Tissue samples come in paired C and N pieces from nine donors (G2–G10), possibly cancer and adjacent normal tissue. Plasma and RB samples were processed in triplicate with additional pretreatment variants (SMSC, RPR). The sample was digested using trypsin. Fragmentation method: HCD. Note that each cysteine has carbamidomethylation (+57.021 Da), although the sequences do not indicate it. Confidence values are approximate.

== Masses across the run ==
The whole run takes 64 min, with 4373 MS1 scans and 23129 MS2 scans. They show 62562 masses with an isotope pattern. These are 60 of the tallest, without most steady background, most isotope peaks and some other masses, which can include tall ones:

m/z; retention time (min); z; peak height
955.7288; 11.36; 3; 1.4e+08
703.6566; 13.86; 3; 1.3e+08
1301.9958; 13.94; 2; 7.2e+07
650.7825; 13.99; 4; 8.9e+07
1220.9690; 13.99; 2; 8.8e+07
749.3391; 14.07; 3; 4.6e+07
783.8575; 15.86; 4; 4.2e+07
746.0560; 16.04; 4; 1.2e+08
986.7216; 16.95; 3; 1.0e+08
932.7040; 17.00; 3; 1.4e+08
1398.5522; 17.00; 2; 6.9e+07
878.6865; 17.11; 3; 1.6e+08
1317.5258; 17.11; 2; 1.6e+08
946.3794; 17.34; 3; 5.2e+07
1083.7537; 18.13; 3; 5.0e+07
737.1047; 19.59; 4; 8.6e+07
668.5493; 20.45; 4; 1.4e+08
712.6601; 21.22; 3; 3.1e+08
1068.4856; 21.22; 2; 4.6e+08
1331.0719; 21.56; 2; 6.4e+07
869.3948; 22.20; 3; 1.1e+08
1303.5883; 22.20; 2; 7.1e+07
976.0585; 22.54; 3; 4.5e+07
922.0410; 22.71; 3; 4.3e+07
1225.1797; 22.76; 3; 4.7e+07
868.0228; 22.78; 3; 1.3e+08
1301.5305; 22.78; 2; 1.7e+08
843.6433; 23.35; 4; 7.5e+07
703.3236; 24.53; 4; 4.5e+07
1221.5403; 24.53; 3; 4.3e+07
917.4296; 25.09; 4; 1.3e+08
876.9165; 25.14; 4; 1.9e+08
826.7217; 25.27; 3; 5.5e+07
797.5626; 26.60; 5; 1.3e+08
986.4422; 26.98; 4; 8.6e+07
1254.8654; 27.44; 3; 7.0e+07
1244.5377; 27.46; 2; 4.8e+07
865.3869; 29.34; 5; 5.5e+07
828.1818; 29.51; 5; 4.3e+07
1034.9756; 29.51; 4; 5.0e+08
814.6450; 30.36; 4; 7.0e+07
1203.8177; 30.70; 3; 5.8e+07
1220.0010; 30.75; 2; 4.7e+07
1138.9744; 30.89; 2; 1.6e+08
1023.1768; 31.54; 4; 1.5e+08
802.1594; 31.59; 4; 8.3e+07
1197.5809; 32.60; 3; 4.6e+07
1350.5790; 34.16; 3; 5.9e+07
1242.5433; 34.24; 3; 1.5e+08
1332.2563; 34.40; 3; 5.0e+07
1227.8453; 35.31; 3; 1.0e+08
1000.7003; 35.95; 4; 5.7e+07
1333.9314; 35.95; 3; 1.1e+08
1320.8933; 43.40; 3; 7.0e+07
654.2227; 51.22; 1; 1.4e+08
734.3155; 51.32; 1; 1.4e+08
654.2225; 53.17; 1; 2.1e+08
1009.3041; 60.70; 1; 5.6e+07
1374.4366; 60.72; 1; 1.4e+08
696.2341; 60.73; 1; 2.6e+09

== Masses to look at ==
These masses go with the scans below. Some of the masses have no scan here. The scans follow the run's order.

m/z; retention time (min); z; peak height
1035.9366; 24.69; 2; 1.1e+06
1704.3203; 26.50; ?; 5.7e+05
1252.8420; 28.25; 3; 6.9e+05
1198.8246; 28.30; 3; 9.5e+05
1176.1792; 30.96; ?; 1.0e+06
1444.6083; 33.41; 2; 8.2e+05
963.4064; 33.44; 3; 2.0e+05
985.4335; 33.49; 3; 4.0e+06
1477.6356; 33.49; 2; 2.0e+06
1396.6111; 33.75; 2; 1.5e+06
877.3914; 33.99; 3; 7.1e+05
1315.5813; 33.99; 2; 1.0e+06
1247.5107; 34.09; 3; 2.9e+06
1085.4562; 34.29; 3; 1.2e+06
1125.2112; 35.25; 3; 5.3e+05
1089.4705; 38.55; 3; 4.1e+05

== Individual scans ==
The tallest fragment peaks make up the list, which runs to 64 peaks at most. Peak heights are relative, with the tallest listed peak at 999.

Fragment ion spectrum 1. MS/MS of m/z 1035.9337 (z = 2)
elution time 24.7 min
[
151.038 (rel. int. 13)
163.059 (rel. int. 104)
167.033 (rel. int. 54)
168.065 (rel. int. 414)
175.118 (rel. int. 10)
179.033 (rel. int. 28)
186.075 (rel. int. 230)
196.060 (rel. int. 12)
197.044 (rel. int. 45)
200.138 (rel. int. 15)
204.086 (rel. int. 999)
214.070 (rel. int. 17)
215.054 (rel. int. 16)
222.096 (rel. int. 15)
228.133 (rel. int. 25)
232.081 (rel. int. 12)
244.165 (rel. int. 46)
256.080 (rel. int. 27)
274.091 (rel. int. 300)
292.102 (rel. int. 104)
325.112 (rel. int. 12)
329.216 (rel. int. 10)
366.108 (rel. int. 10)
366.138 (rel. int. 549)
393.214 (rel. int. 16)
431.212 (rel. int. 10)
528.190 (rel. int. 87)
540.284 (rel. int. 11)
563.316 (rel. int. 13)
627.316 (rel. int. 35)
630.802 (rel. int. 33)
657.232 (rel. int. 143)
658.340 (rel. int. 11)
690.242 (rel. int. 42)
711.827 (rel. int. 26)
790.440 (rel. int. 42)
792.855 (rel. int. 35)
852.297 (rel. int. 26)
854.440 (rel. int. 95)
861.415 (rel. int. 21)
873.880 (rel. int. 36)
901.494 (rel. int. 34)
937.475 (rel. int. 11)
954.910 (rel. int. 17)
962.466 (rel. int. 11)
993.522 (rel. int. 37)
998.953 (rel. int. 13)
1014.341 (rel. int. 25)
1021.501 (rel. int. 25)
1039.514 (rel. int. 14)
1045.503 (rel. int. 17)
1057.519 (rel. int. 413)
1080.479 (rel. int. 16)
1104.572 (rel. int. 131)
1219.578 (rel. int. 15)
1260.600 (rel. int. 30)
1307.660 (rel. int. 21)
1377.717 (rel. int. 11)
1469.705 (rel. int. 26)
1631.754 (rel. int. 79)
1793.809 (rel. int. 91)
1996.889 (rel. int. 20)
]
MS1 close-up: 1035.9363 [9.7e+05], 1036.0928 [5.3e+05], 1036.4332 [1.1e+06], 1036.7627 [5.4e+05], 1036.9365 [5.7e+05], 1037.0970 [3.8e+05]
Fragment annotation:
m/z 168.065: oxonium HexNAc-2H2O
m/z 186.075: oxonium HexNAc-H2O
m/z 200.138: a2
m/z 204.086: oxonium HexNAc
m/z 228.133: b2
m/z 329.216: y3-CH4SO
m/z 366.138: oxonium HexHexNAc
m/z 393.214: y3
m/z 528.190: oxonium Hex2HexNAc
m/z 540.284: y4
m/z 563.316: y5-CH4SO
m/z 627.316: y5
m/z 630.802: Y2^2
m/z 711.827: Y3^2
m/z 792.855: Y4^2
m/z 854.440: Y0
m/z 873.880: Y5^2
m/z 1057.519: Y1
m/z 1260.600: Y2
Candidates, best first: {"NISFM(+15.99)VK, glycosylated (about 1216 Da of glycan, composition uncertain)": "high"}

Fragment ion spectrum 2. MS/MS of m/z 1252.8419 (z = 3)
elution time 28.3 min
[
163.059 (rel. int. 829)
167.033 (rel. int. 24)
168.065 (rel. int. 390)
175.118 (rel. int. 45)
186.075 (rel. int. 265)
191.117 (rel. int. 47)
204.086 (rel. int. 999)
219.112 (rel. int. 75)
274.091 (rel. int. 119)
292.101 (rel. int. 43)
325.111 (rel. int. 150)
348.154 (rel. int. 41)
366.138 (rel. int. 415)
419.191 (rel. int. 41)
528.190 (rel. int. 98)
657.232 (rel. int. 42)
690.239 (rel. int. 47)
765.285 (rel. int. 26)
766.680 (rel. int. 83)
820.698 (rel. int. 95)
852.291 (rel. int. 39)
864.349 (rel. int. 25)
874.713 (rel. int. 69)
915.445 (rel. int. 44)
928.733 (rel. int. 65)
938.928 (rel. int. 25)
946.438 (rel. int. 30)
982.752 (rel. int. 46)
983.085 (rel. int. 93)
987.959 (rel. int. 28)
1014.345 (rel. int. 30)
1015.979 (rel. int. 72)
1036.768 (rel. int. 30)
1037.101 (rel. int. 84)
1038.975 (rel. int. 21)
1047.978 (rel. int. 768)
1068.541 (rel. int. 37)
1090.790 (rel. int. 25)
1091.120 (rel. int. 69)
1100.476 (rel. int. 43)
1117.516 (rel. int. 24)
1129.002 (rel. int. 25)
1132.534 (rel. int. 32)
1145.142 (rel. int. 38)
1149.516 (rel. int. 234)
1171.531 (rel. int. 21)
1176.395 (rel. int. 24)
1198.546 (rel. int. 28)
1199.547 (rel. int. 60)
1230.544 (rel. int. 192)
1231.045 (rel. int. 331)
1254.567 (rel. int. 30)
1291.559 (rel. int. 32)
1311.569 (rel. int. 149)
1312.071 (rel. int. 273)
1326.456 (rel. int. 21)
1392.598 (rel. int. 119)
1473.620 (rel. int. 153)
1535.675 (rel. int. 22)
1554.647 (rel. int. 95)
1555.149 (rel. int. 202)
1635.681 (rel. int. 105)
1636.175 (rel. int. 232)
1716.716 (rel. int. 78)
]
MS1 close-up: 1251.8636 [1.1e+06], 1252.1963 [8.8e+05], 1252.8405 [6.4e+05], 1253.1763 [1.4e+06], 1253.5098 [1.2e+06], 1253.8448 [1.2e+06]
Fragment annotation:
m/z 168.065: oxonium HexNAc-2H2O
m/z 175.118: y1
m/z 186.075: oxonium HexNAc-H2O
m/z 191.117: a2
m/z 204.086: oxonium HexNAc
m/z 219.112: b2
m/z 348.154: b3
m/z 366.138: oxonium HexHexNAc
m/z 419.191: b4
m/z 528.190: oxonium Hex2HexNAc
m/z 765.285: b7
m/z 766.680: Y2^3
m/z 820.698: Y3^3
m/z 864.349: b8
m/z 874.713: Y4^3
m/z 928.733: Y5^3
m/z 946.438: Y0^2
m/z 1047.978: Y1^2
m/z 1100.476: b10
m/z 1149.516: Y2^2
m/z 1199.547: b11
m/z 1230.544: Y3^2
m/z 1231.045: Y3^2 M+1
m/z 1311.569: Y4^2
m/z 1312.071: Y4^2 M+1
m/z 1392.598: Y5^2
Candidates, best first: {"FAEAACDVVHVM(+15.99)LNGSR plus an N-glycan near 1865 Da; its composition is open": "high"}

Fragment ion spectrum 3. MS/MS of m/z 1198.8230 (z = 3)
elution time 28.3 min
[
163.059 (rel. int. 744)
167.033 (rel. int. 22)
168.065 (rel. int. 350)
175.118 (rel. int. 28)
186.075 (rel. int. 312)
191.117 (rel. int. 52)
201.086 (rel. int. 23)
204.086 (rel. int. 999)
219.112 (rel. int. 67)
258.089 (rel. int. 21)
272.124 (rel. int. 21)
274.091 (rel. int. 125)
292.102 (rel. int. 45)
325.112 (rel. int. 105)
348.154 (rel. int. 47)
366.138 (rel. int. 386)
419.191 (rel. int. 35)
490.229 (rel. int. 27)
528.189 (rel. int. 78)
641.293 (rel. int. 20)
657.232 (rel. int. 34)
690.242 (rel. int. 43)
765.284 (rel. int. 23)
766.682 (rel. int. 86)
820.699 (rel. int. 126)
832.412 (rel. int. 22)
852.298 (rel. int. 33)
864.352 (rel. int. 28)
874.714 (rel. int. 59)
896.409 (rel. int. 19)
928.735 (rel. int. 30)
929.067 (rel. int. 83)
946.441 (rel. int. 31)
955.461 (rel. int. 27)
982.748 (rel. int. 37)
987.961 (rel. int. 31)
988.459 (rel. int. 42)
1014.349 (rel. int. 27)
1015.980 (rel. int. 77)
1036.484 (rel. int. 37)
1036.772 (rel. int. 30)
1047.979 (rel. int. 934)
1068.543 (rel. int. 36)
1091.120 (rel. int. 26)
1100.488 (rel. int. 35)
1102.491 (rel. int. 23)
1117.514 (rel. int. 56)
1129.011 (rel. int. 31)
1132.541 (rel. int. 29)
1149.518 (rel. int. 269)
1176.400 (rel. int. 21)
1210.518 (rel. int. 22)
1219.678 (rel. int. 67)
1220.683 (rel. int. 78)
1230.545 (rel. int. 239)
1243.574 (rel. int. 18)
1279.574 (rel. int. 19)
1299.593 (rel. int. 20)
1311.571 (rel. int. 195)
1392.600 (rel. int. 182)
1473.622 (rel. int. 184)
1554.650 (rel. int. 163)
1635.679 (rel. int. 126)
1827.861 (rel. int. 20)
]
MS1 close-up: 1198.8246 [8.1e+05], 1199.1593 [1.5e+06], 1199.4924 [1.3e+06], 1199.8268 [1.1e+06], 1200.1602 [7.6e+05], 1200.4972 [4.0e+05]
Fragment annotation:
m/z 168.065: oxonium HexNAc-2H2O
m/z 175.118: y1
m/z 186.075: oxonium HexNAc-H2O
m/z 191.117: a2
m/z 201.086: AE internal
m/z 204.086: oxonium HexNAc
m/z 219.112: b2
m/z 272.124: AEA internal
m/z 348.154: b3
m/z 366.138: oxonium HexHexNAc
m/z 419.191: b4
m/z 490.229: b5
m/z 528.189: oxonium Hex2HexNAc
m/z 765.284: b7
m/z 766.682: Y2^3
m/z 820.699: Y3^3
m/z 864.352: b8
m/z 874.714: Y4^3
m/z 928.735: Y5^3
m/z 929.067: Y5^3 M+1
m/z 946.441: Y0^2
m/z 1047.979: Y1^2
m/z 1100.488: b10
m/z 1149.518: Y2^2
m/z 1230.545: Y3^2
m/z 1311.571: Y4^2
m/z 1392.600: Y5^2
Candidates, best first: {"FAEAACDVVHVM(+15.99)LNGSR plus an N-glycan near 1703 Da; its composition is open": "high"}

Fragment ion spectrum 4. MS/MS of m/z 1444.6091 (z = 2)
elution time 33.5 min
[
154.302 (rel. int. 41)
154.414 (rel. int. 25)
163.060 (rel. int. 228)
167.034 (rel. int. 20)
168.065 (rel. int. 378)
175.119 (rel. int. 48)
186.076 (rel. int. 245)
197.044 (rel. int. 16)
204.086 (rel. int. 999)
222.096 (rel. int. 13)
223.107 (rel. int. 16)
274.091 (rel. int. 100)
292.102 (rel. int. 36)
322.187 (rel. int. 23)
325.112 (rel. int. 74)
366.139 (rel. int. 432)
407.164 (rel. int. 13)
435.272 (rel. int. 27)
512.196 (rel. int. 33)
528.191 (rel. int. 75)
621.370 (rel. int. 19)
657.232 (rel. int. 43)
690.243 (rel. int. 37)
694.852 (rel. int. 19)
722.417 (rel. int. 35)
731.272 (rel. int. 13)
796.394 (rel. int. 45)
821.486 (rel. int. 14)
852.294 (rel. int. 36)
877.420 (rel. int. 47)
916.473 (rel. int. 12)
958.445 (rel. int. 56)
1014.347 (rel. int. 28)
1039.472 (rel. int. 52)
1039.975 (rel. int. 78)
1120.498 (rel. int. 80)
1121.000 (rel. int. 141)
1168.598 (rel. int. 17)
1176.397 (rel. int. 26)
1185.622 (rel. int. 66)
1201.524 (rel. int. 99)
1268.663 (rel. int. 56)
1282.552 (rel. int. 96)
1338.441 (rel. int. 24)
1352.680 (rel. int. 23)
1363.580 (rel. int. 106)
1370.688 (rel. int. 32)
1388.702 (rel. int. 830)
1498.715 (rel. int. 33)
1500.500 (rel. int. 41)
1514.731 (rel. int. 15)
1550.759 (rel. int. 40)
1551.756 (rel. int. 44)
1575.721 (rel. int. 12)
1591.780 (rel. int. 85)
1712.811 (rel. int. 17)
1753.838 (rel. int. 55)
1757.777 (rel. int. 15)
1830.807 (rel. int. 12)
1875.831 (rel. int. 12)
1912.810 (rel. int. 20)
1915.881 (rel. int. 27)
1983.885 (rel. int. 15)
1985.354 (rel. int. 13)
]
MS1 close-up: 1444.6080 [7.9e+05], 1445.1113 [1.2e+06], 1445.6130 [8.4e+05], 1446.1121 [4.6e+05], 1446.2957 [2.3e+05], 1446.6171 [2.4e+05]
Fragment annotation:
m/z 168.065: oxonium HexNAc-2H2O
m/z 175.119: y1
m/z 186.076: oxonium HexNAc-H2O
m/z 204.086: oxonium HexNAc
m/z 223.107: a2
m/z 322.187: y2
m/z 366.139: oxonium HexHexNAc
m/z 435.272: y3
m/z 528.191: oxonium Hex2HexNAc
m/z 621.370: y5
m/z 694.852: Y1^2
m/z 722.417: y6
m/z 796.394: Y2^2
m/z 821.486: y7
m/z 877.420: Y3^2
m/z 958.445: Y4^2
m/z 1039.472: Y5^2
m/z 1039.975: Y5^2 M+1
m/z 1185.622: Y0
m/z 1388.702: Y1
m/z 1591.780: Y2
m/z 1753.838: Y3
m/z 1915.881: Y4
Candidates, best first: {"SYNVTSVLFR carrying about 1703 Da of N-glycan of unsettled composition": "high"}

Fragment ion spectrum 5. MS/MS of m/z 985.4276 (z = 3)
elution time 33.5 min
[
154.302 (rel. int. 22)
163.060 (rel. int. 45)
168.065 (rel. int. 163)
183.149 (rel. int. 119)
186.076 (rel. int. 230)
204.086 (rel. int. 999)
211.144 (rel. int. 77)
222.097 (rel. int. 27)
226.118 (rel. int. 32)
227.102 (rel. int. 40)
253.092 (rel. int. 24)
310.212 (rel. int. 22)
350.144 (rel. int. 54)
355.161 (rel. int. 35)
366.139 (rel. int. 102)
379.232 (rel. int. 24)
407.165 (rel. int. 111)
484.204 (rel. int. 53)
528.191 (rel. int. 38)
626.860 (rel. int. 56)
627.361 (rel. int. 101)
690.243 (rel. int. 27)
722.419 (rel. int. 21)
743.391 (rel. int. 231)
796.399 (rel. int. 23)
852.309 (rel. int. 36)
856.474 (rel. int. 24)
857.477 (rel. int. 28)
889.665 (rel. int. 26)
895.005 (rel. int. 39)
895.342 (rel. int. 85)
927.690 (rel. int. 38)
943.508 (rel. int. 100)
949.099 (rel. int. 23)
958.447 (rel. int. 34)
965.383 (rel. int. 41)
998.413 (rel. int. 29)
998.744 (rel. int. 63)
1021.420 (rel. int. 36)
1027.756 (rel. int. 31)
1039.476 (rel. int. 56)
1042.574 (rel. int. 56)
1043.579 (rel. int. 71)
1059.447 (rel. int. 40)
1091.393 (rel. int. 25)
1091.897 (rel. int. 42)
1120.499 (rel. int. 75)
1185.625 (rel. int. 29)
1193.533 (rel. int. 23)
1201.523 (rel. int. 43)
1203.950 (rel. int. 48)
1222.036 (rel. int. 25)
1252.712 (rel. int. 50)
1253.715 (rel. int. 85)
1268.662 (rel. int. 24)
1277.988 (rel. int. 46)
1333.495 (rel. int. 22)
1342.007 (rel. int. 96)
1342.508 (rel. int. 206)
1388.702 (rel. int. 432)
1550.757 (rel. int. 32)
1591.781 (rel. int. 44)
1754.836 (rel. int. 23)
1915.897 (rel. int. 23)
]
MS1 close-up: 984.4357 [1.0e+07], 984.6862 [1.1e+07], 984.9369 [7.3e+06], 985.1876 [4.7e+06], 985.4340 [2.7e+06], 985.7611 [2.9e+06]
Fragment annotation: no assignments
Candidates, best first: unidentified

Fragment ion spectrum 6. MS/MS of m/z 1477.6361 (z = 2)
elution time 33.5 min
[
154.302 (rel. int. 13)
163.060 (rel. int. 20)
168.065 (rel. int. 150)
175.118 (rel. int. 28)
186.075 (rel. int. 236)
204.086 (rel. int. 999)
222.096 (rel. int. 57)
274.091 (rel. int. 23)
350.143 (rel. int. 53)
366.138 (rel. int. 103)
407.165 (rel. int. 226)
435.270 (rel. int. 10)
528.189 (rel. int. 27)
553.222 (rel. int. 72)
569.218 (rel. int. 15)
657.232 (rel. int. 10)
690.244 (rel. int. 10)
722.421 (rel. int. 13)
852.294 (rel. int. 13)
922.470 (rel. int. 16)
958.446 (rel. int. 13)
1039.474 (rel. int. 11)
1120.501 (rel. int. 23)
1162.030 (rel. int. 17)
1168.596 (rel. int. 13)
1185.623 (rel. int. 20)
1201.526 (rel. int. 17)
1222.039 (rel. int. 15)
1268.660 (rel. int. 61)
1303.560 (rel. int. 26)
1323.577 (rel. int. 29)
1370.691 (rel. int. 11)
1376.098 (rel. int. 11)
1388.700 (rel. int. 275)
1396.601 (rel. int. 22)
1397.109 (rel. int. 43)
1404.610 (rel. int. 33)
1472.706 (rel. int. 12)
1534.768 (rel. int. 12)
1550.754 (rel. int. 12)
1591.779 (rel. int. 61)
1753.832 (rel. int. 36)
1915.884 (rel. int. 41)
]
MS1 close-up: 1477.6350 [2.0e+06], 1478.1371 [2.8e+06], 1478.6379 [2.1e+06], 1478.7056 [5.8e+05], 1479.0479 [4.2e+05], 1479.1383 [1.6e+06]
Fragment annotation:
m/z 168.065: oxonium HexNAc-2H2O
m/z 175.118: y1
m/z 186.075: oxonium HexNAc-H2O
m/z 204.086: oxonium HexNAc
m/z 366.138: oxonium HexHexNAc
m/z 435.270: y3
m/z 528.189: oxonium Hex2HexNAc
m/z 722.421: y6
m/z 958.446: Y4^2
m/z 1039.474: Y5^2
m/z 1185.623: Y0
m/z 1388.700: Y1
m/z 1534.768: Y1+Fuc
m/z 1591.779: Y2
m/z 1753.832: Y3
m/z 1915.884: Y4
Candidates, best first: {"SYN(+1768.64)VTSVLFR": "high"}

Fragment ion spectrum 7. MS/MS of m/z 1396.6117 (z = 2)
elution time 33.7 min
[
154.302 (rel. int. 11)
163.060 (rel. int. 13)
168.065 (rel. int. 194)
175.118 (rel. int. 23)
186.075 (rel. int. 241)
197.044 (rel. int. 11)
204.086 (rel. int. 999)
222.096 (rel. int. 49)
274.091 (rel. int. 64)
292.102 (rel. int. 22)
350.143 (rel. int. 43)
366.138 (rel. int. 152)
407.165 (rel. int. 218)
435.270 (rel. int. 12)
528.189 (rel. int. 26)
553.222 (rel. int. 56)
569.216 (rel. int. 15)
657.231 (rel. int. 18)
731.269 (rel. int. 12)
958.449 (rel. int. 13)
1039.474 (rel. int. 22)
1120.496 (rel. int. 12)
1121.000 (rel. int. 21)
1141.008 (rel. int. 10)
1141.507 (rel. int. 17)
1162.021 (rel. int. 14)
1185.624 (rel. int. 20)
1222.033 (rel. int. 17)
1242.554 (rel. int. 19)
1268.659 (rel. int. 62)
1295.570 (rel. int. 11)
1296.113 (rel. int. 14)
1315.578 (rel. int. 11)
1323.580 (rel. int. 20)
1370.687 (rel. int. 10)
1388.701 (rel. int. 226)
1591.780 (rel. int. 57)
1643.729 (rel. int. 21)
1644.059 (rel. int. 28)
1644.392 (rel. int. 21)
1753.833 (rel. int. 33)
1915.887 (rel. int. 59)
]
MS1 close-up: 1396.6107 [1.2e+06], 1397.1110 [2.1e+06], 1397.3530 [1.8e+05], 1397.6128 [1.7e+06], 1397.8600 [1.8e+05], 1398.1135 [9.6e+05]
Fragment annotation:
m/z 168.065: oxonium HexNAc-2H2O
m/z 175.118: y1
m/z 186.075: oxonium HexNAc-H2O
m/z 204.086: oxonium HexNAc
m/z 366.138: oxonium HexHexNAc
m/z 435.270: y3
m/z 528.189: oxonium Hex2HexNAc
m/z 958.449: Y4^2
m/z 1039.474: Y5^2
m/z 1185.624: Y0
m/z 1388.701: Y1
m/z 1591.780: Y2
m/z 1753.833: Y3
m/z 1915.887: Y4
Candidates, best first: {"SYNVTSVLFR plus an N-glycan near 1607 Da; its composition is open": "high"}

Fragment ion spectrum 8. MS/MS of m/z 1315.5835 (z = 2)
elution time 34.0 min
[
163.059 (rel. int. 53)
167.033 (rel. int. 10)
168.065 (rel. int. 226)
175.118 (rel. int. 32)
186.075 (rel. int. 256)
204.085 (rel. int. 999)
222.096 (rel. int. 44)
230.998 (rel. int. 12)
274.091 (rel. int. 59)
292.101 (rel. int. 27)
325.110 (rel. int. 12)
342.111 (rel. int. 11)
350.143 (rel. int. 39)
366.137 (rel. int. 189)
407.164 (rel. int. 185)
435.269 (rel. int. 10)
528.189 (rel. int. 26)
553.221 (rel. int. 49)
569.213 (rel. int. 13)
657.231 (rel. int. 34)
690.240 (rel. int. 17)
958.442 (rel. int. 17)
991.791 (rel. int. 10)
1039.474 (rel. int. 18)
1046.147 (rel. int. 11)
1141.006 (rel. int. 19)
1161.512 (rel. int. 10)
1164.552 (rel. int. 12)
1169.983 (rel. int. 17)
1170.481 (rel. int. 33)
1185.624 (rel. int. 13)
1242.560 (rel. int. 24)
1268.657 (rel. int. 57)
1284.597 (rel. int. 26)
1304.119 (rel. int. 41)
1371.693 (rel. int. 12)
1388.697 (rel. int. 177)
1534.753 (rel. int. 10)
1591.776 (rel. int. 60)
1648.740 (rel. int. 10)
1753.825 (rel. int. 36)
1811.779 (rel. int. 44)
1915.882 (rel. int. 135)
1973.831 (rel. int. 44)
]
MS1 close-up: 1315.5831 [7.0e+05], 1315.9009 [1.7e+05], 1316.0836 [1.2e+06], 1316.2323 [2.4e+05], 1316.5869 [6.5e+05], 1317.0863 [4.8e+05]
Fragment annotation:
m/z 168.065: oxonium HexNAc-2H2O
m/z 175.118: y1
m/z 186.075: oxonium HexNAc-H2O
m/z 204.085: oxonium HexNAc
m/z 366.137: oxonium HexHexNAc
m/z 435.269: y3
m/z 528.189: oxonium Hex2HexNAc
m/z 958.442: Y4^2
m/z 1039.474: Y5^2
m/z 1185.624: Y0
m/z 1388.697: Y1
m/z 1534.753: Y1+Fuc
m/z 1591.776: Y2
m/z 1753.825: Y3
m/z 1915.882: Y4
Candidates, best first: {"SYNVTSVLFR carrying about 1445 Da of N-glycan of unsettled composition": "high"}

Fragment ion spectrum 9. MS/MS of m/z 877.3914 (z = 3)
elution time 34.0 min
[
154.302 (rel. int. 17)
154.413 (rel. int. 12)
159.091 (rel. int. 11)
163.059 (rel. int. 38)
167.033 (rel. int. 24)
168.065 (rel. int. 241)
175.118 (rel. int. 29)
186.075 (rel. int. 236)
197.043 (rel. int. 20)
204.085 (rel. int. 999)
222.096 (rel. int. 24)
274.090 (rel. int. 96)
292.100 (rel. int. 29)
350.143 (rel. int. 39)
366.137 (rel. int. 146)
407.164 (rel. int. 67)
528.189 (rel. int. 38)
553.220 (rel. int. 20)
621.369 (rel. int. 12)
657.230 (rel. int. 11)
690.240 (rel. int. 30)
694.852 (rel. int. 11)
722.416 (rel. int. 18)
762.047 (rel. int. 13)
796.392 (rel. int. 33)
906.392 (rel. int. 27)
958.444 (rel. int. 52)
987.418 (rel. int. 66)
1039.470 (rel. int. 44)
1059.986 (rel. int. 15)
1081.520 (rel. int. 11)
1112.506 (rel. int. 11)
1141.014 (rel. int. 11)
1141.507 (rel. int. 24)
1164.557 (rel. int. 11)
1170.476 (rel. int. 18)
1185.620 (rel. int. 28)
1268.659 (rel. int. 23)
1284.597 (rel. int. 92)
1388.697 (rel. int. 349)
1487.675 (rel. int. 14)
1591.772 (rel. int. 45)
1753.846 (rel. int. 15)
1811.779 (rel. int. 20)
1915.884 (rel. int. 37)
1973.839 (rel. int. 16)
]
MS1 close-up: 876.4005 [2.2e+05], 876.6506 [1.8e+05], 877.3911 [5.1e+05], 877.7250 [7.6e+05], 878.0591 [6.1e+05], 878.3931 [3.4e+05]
Fragment annotation:
m/z 168.065: oxonium HexNAc-2H2O
m/z 175.118: y1
m/z 186.075: oxonium HexNAc-H2O
m/z 204.085: oxonium HexNAc
m/z 366.137: oxonium HexHexNAc
m/z 528.189: oxonium Hex2HexNAc
m/z 621.369: y5
m/z 694.852: Y1^2
m/z 722.416: y6
m/z 796.392: Y2^2
m/z 958.444: Y4^2
m/z 1039.470: Y5^2
m/z 1185.620: Y0
m/z 1388.697: Y1
m/z 1591.772: Y2
m/z 1753.846: Y3
m/z 1915.884: Y4
Candidates, best first: {"SYNVTSVLFR plus an N-glycan near 1445 Da; its composition is open": "high"}

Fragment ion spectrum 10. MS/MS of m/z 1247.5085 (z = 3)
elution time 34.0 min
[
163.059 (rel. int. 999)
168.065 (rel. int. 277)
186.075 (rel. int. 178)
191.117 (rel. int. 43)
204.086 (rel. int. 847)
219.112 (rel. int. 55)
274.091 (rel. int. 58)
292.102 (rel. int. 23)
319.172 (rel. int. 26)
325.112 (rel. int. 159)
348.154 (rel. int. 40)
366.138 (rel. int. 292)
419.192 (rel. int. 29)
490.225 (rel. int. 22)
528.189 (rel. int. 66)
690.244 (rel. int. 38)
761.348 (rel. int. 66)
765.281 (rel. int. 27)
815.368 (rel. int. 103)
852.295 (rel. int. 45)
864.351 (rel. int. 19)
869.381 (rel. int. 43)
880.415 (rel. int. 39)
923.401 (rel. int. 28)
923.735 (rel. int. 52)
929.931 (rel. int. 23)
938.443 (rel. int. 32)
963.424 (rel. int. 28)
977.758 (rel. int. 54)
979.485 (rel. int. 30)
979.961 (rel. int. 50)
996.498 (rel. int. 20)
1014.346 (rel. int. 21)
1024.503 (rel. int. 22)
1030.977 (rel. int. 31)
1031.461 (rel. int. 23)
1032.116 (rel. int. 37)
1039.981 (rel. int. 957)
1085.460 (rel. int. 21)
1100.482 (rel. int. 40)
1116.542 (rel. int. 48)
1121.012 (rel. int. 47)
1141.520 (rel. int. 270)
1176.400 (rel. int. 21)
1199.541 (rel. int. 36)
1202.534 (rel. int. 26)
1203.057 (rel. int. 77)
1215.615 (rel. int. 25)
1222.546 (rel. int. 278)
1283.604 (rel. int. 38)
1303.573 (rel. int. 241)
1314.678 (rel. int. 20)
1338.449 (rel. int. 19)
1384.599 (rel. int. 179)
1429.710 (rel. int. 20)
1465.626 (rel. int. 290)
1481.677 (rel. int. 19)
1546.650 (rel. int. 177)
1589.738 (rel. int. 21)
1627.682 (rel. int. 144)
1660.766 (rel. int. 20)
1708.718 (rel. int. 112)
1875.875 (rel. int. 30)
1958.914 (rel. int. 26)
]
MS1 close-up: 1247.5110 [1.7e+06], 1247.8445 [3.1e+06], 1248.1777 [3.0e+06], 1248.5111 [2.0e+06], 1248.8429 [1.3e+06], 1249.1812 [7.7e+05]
Fragment annotation:
m/z 168.065: oxonium HexNAc-2H2O
m/z 186.075: oxonium HexNAc-H2O
m/z 191.117: a2
m/z 204.086: oxonium HexNAc
m/z 219.112: b2
m/z 319.172: y3
m/z 348.154: b3
m/z 366.138: oxonium HexHexNAc
m/z 419.192: b4
m/z 490.225: b5
m/z 528.189: oxonium Hex2HexNAc
m/z 761.348: Y2^3
m/z 765.281: b7
m/z 815.368: Y3^3
m/z 864.351: b8
m/z 869.381: Y4^3
m/z 923.401: Y5^3
m/z 923.735: Y5^3 M+1
m/z 938.443: Y0^2
m/z 963.424: b9
m/z 1039.981: Y1^2
m/z 1100.482: b10
m/z 1141.520: Y2^2
m/z 1199.541: b11
m/z 1222.546: Y3^2
m/z 1303.573: Y4^2
m/z 1384.599: Y5^2
m/z 1875.875: Y0
Candidates, best first: {"FAEAACDVVHVMLNGSR carrying about 1865 Da of N-glycan of unsettled composition": "high"}

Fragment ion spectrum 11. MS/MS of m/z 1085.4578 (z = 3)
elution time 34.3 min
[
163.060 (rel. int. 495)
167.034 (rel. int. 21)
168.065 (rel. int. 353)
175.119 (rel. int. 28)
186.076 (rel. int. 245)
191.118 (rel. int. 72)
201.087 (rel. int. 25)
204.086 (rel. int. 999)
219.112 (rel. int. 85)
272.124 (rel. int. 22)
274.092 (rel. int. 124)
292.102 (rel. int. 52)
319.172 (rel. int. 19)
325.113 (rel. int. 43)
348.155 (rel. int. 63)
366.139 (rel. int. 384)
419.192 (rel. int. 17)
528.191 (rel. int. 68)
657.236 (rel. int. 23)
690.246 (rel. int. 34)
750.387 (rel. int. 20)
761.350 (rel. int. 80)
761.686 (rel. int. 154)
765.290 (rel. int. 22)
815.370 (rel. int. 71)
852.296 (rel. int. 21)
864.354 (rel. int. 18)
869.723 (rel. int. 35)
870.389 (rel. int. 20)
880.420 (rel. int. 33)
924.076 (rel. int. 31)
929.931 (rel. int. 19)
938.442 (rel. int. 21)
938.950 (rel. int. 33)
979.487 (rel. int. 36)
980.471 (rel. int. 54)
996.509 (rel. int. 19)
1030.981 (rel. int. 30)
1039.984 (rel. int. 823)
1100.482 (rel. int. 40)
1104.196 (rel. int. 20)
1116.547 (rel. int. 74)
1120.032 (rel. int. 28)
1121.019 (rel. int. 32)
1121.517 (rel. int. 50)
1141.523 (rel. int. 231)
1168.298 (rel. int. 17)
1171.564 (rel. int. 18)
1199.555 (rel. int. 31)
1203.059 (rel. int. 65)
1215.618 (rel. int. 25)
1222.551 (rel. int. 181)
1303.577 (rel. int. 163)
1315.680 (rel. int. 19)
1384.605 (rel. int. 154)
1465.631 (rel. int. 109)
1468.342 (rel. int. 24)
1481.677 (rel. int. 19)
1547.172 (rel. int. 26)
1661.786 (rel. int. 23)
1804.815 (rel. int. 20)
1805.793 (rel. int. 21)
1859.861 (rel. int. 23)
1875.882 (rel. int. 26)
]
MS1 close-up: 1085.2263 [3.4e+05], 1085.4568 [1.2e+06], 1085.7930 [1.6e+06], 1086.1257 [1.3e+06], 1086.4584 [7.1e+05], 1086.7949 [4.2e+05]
Fragment annotation:
m/z 168.065: oxonium HexNAc-2H2O
m/z 175.119: y1
m/z 186.076: oxonium HexNAc-H2O
m/z 191.118: a2
m/z 201.087: AE internal
m/z 204.086: oxonium HexNAc
m/z 219.112: b2
m/z 272.124: AEA internal
m/z 319.172: y3
m/z 348.155: b3
m/z 366.139: oxonium HexHexNAc
m/z 419.192: b4
m/z 528.191: oxonium Hex2HexNAc
m/z 761.350: Y2^3
m/z 761.686: Y2^3 M+1
m/z 765.290: b7
m/z 815.370: Y3^3
m/z 864.354: b8
m/z 938.442: Y0^2
m/z 938.950: Y0^2 M+1
m/z 1039.984: Y1^2
m/z 1100.482: b10
m/z 1141.523: Y2^2
m/z 1199.555: b11
m/z 1222.551: Y3^2
m/z 1303.577: Y4^2
m/z 1384.605: Y5^2
m/z 1875.882: Y0
Candidates, best first: {"FAEAACDVVHVMLNGSR plus an N-glycan near 1378 Da; its composition is open": "high"}

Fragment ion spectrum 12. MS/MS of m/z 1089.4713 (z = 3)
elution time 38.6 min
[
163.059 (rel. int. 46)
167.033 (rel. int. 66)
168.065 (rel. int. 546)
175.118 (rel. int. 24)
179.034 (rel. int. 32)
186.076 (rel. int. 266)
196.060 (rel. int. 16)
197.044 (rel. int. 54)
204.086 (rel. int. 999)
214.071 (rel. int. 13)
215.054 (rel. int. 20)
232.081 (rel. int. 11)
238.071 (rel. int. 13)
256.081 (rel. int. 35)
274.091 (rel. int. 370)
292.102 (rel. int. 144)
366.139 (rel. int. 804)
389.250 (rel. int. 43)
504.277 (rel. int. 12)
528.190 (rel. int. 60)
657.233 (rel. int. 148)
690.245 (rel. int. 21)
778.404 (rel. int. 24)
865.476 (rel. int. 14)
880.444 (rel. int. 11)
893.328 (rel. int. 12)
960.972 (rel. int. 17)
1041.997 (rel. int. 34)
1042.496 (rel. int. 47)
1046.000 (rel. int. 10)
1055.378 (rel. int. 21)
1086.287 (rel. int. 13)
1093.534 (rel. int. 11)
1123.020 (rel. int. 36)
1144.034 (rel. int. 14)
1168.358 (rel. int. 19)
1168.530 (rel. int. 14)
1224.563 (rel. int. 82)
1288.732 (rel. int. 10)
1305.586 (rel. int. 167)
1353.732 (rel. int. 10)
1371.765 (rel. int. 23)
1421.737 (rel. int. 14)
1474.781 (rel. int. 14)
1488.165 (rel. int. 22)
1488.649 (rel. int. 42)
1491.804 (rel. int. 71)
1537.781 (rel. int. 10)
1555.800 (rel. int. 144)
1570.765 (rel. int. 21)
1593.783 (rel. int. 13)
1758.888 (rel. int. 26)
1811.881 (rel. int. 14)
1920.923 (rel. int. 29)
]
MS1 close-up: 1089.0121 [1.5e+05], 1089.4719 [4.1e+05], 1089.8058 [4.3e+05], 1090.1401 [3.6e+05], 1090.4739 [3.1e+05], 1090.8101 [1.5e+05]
Fragment annotation:
m/z 168.065: oxonium HexNAc-2H2O
m/z 175.118: y1
m/z 186.076: oxonium HexNAc-H2O
m/z 204.086: oxonium HexNAc
m/z 274.091: oxonium NeuAc-H2O
m/z 292.102: oxonium NeuAc
m/z 366.139: oxonium HexHexNAc
m/z 389.250: y3
m/z 504.277: y4
m/z 528.190: oxonium Hex2HexNAc
m/z 657.233: oxonium HexHexNAcNeuAc
m/z 778.404: Y1^2
m/z 865.476: y7
m/z 960.972: Y3^2
m/z 1041.997: Y4^2
m/z 1042.496: Y4^2 M+1
m/z 1123.020: Y5^2
m/z 1555.800: Y1
m/z 1758.888: Y2
m/z 1920.923: Y3
Candidates, best first: {"LM(+15.99)N(+1913.68)LTFLDLTR": "high"}

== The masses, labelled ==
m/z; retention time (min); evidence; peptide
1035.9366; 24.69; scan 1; NISFM(+15.99)VK with an N-glycan of about 1216 Da, composition not settled
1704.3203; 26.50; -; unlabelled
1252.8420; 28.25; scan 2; FAEAACDVVHVM(+15.99)LNGSR plus an N-glycan near 1865 Da; its composition is open
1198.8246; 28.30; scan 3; FAEAACDVVHVM(+15.99)LNGSR with an N-glycan of about 1703 Da, composition not settled
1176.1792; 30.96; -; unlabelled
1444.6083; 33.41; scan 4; SYNVTSVLFR with an N-glycan of about 1703 Da, composition not settled
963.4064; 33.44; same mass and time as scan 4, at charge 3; SYNVTSVLFR carrying about 1703 Da of N-glycan of unsettled composition
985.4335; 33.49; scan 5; unlabelled
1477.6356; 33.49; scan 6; SYN(+1768.64)VTSVLFR
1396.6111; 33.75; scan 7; SYNVTSVLFR, glycosylated (about 1607 Da of glycan, composition uncertain)
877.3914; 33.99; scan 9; SYNVTSVLFR with an N-glycan of about 1445 Da, composition not settled
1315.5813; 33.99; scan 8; SYNVTSVLFR carrying about 1445 Da of N-glycan of unsettled composition
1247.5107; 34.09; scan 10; FAEAACDVVHVMLNGSR with an N-glycan of about 1865 Da, composition not settled
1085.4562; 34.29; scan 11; FAEAACDVVHVMLNGSR plus an N-glycan near 1378 Da; its composition is open
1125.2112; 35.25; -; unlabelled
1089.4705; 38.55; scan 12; LM(+15.99)N(+1913.68)LTFLDLTR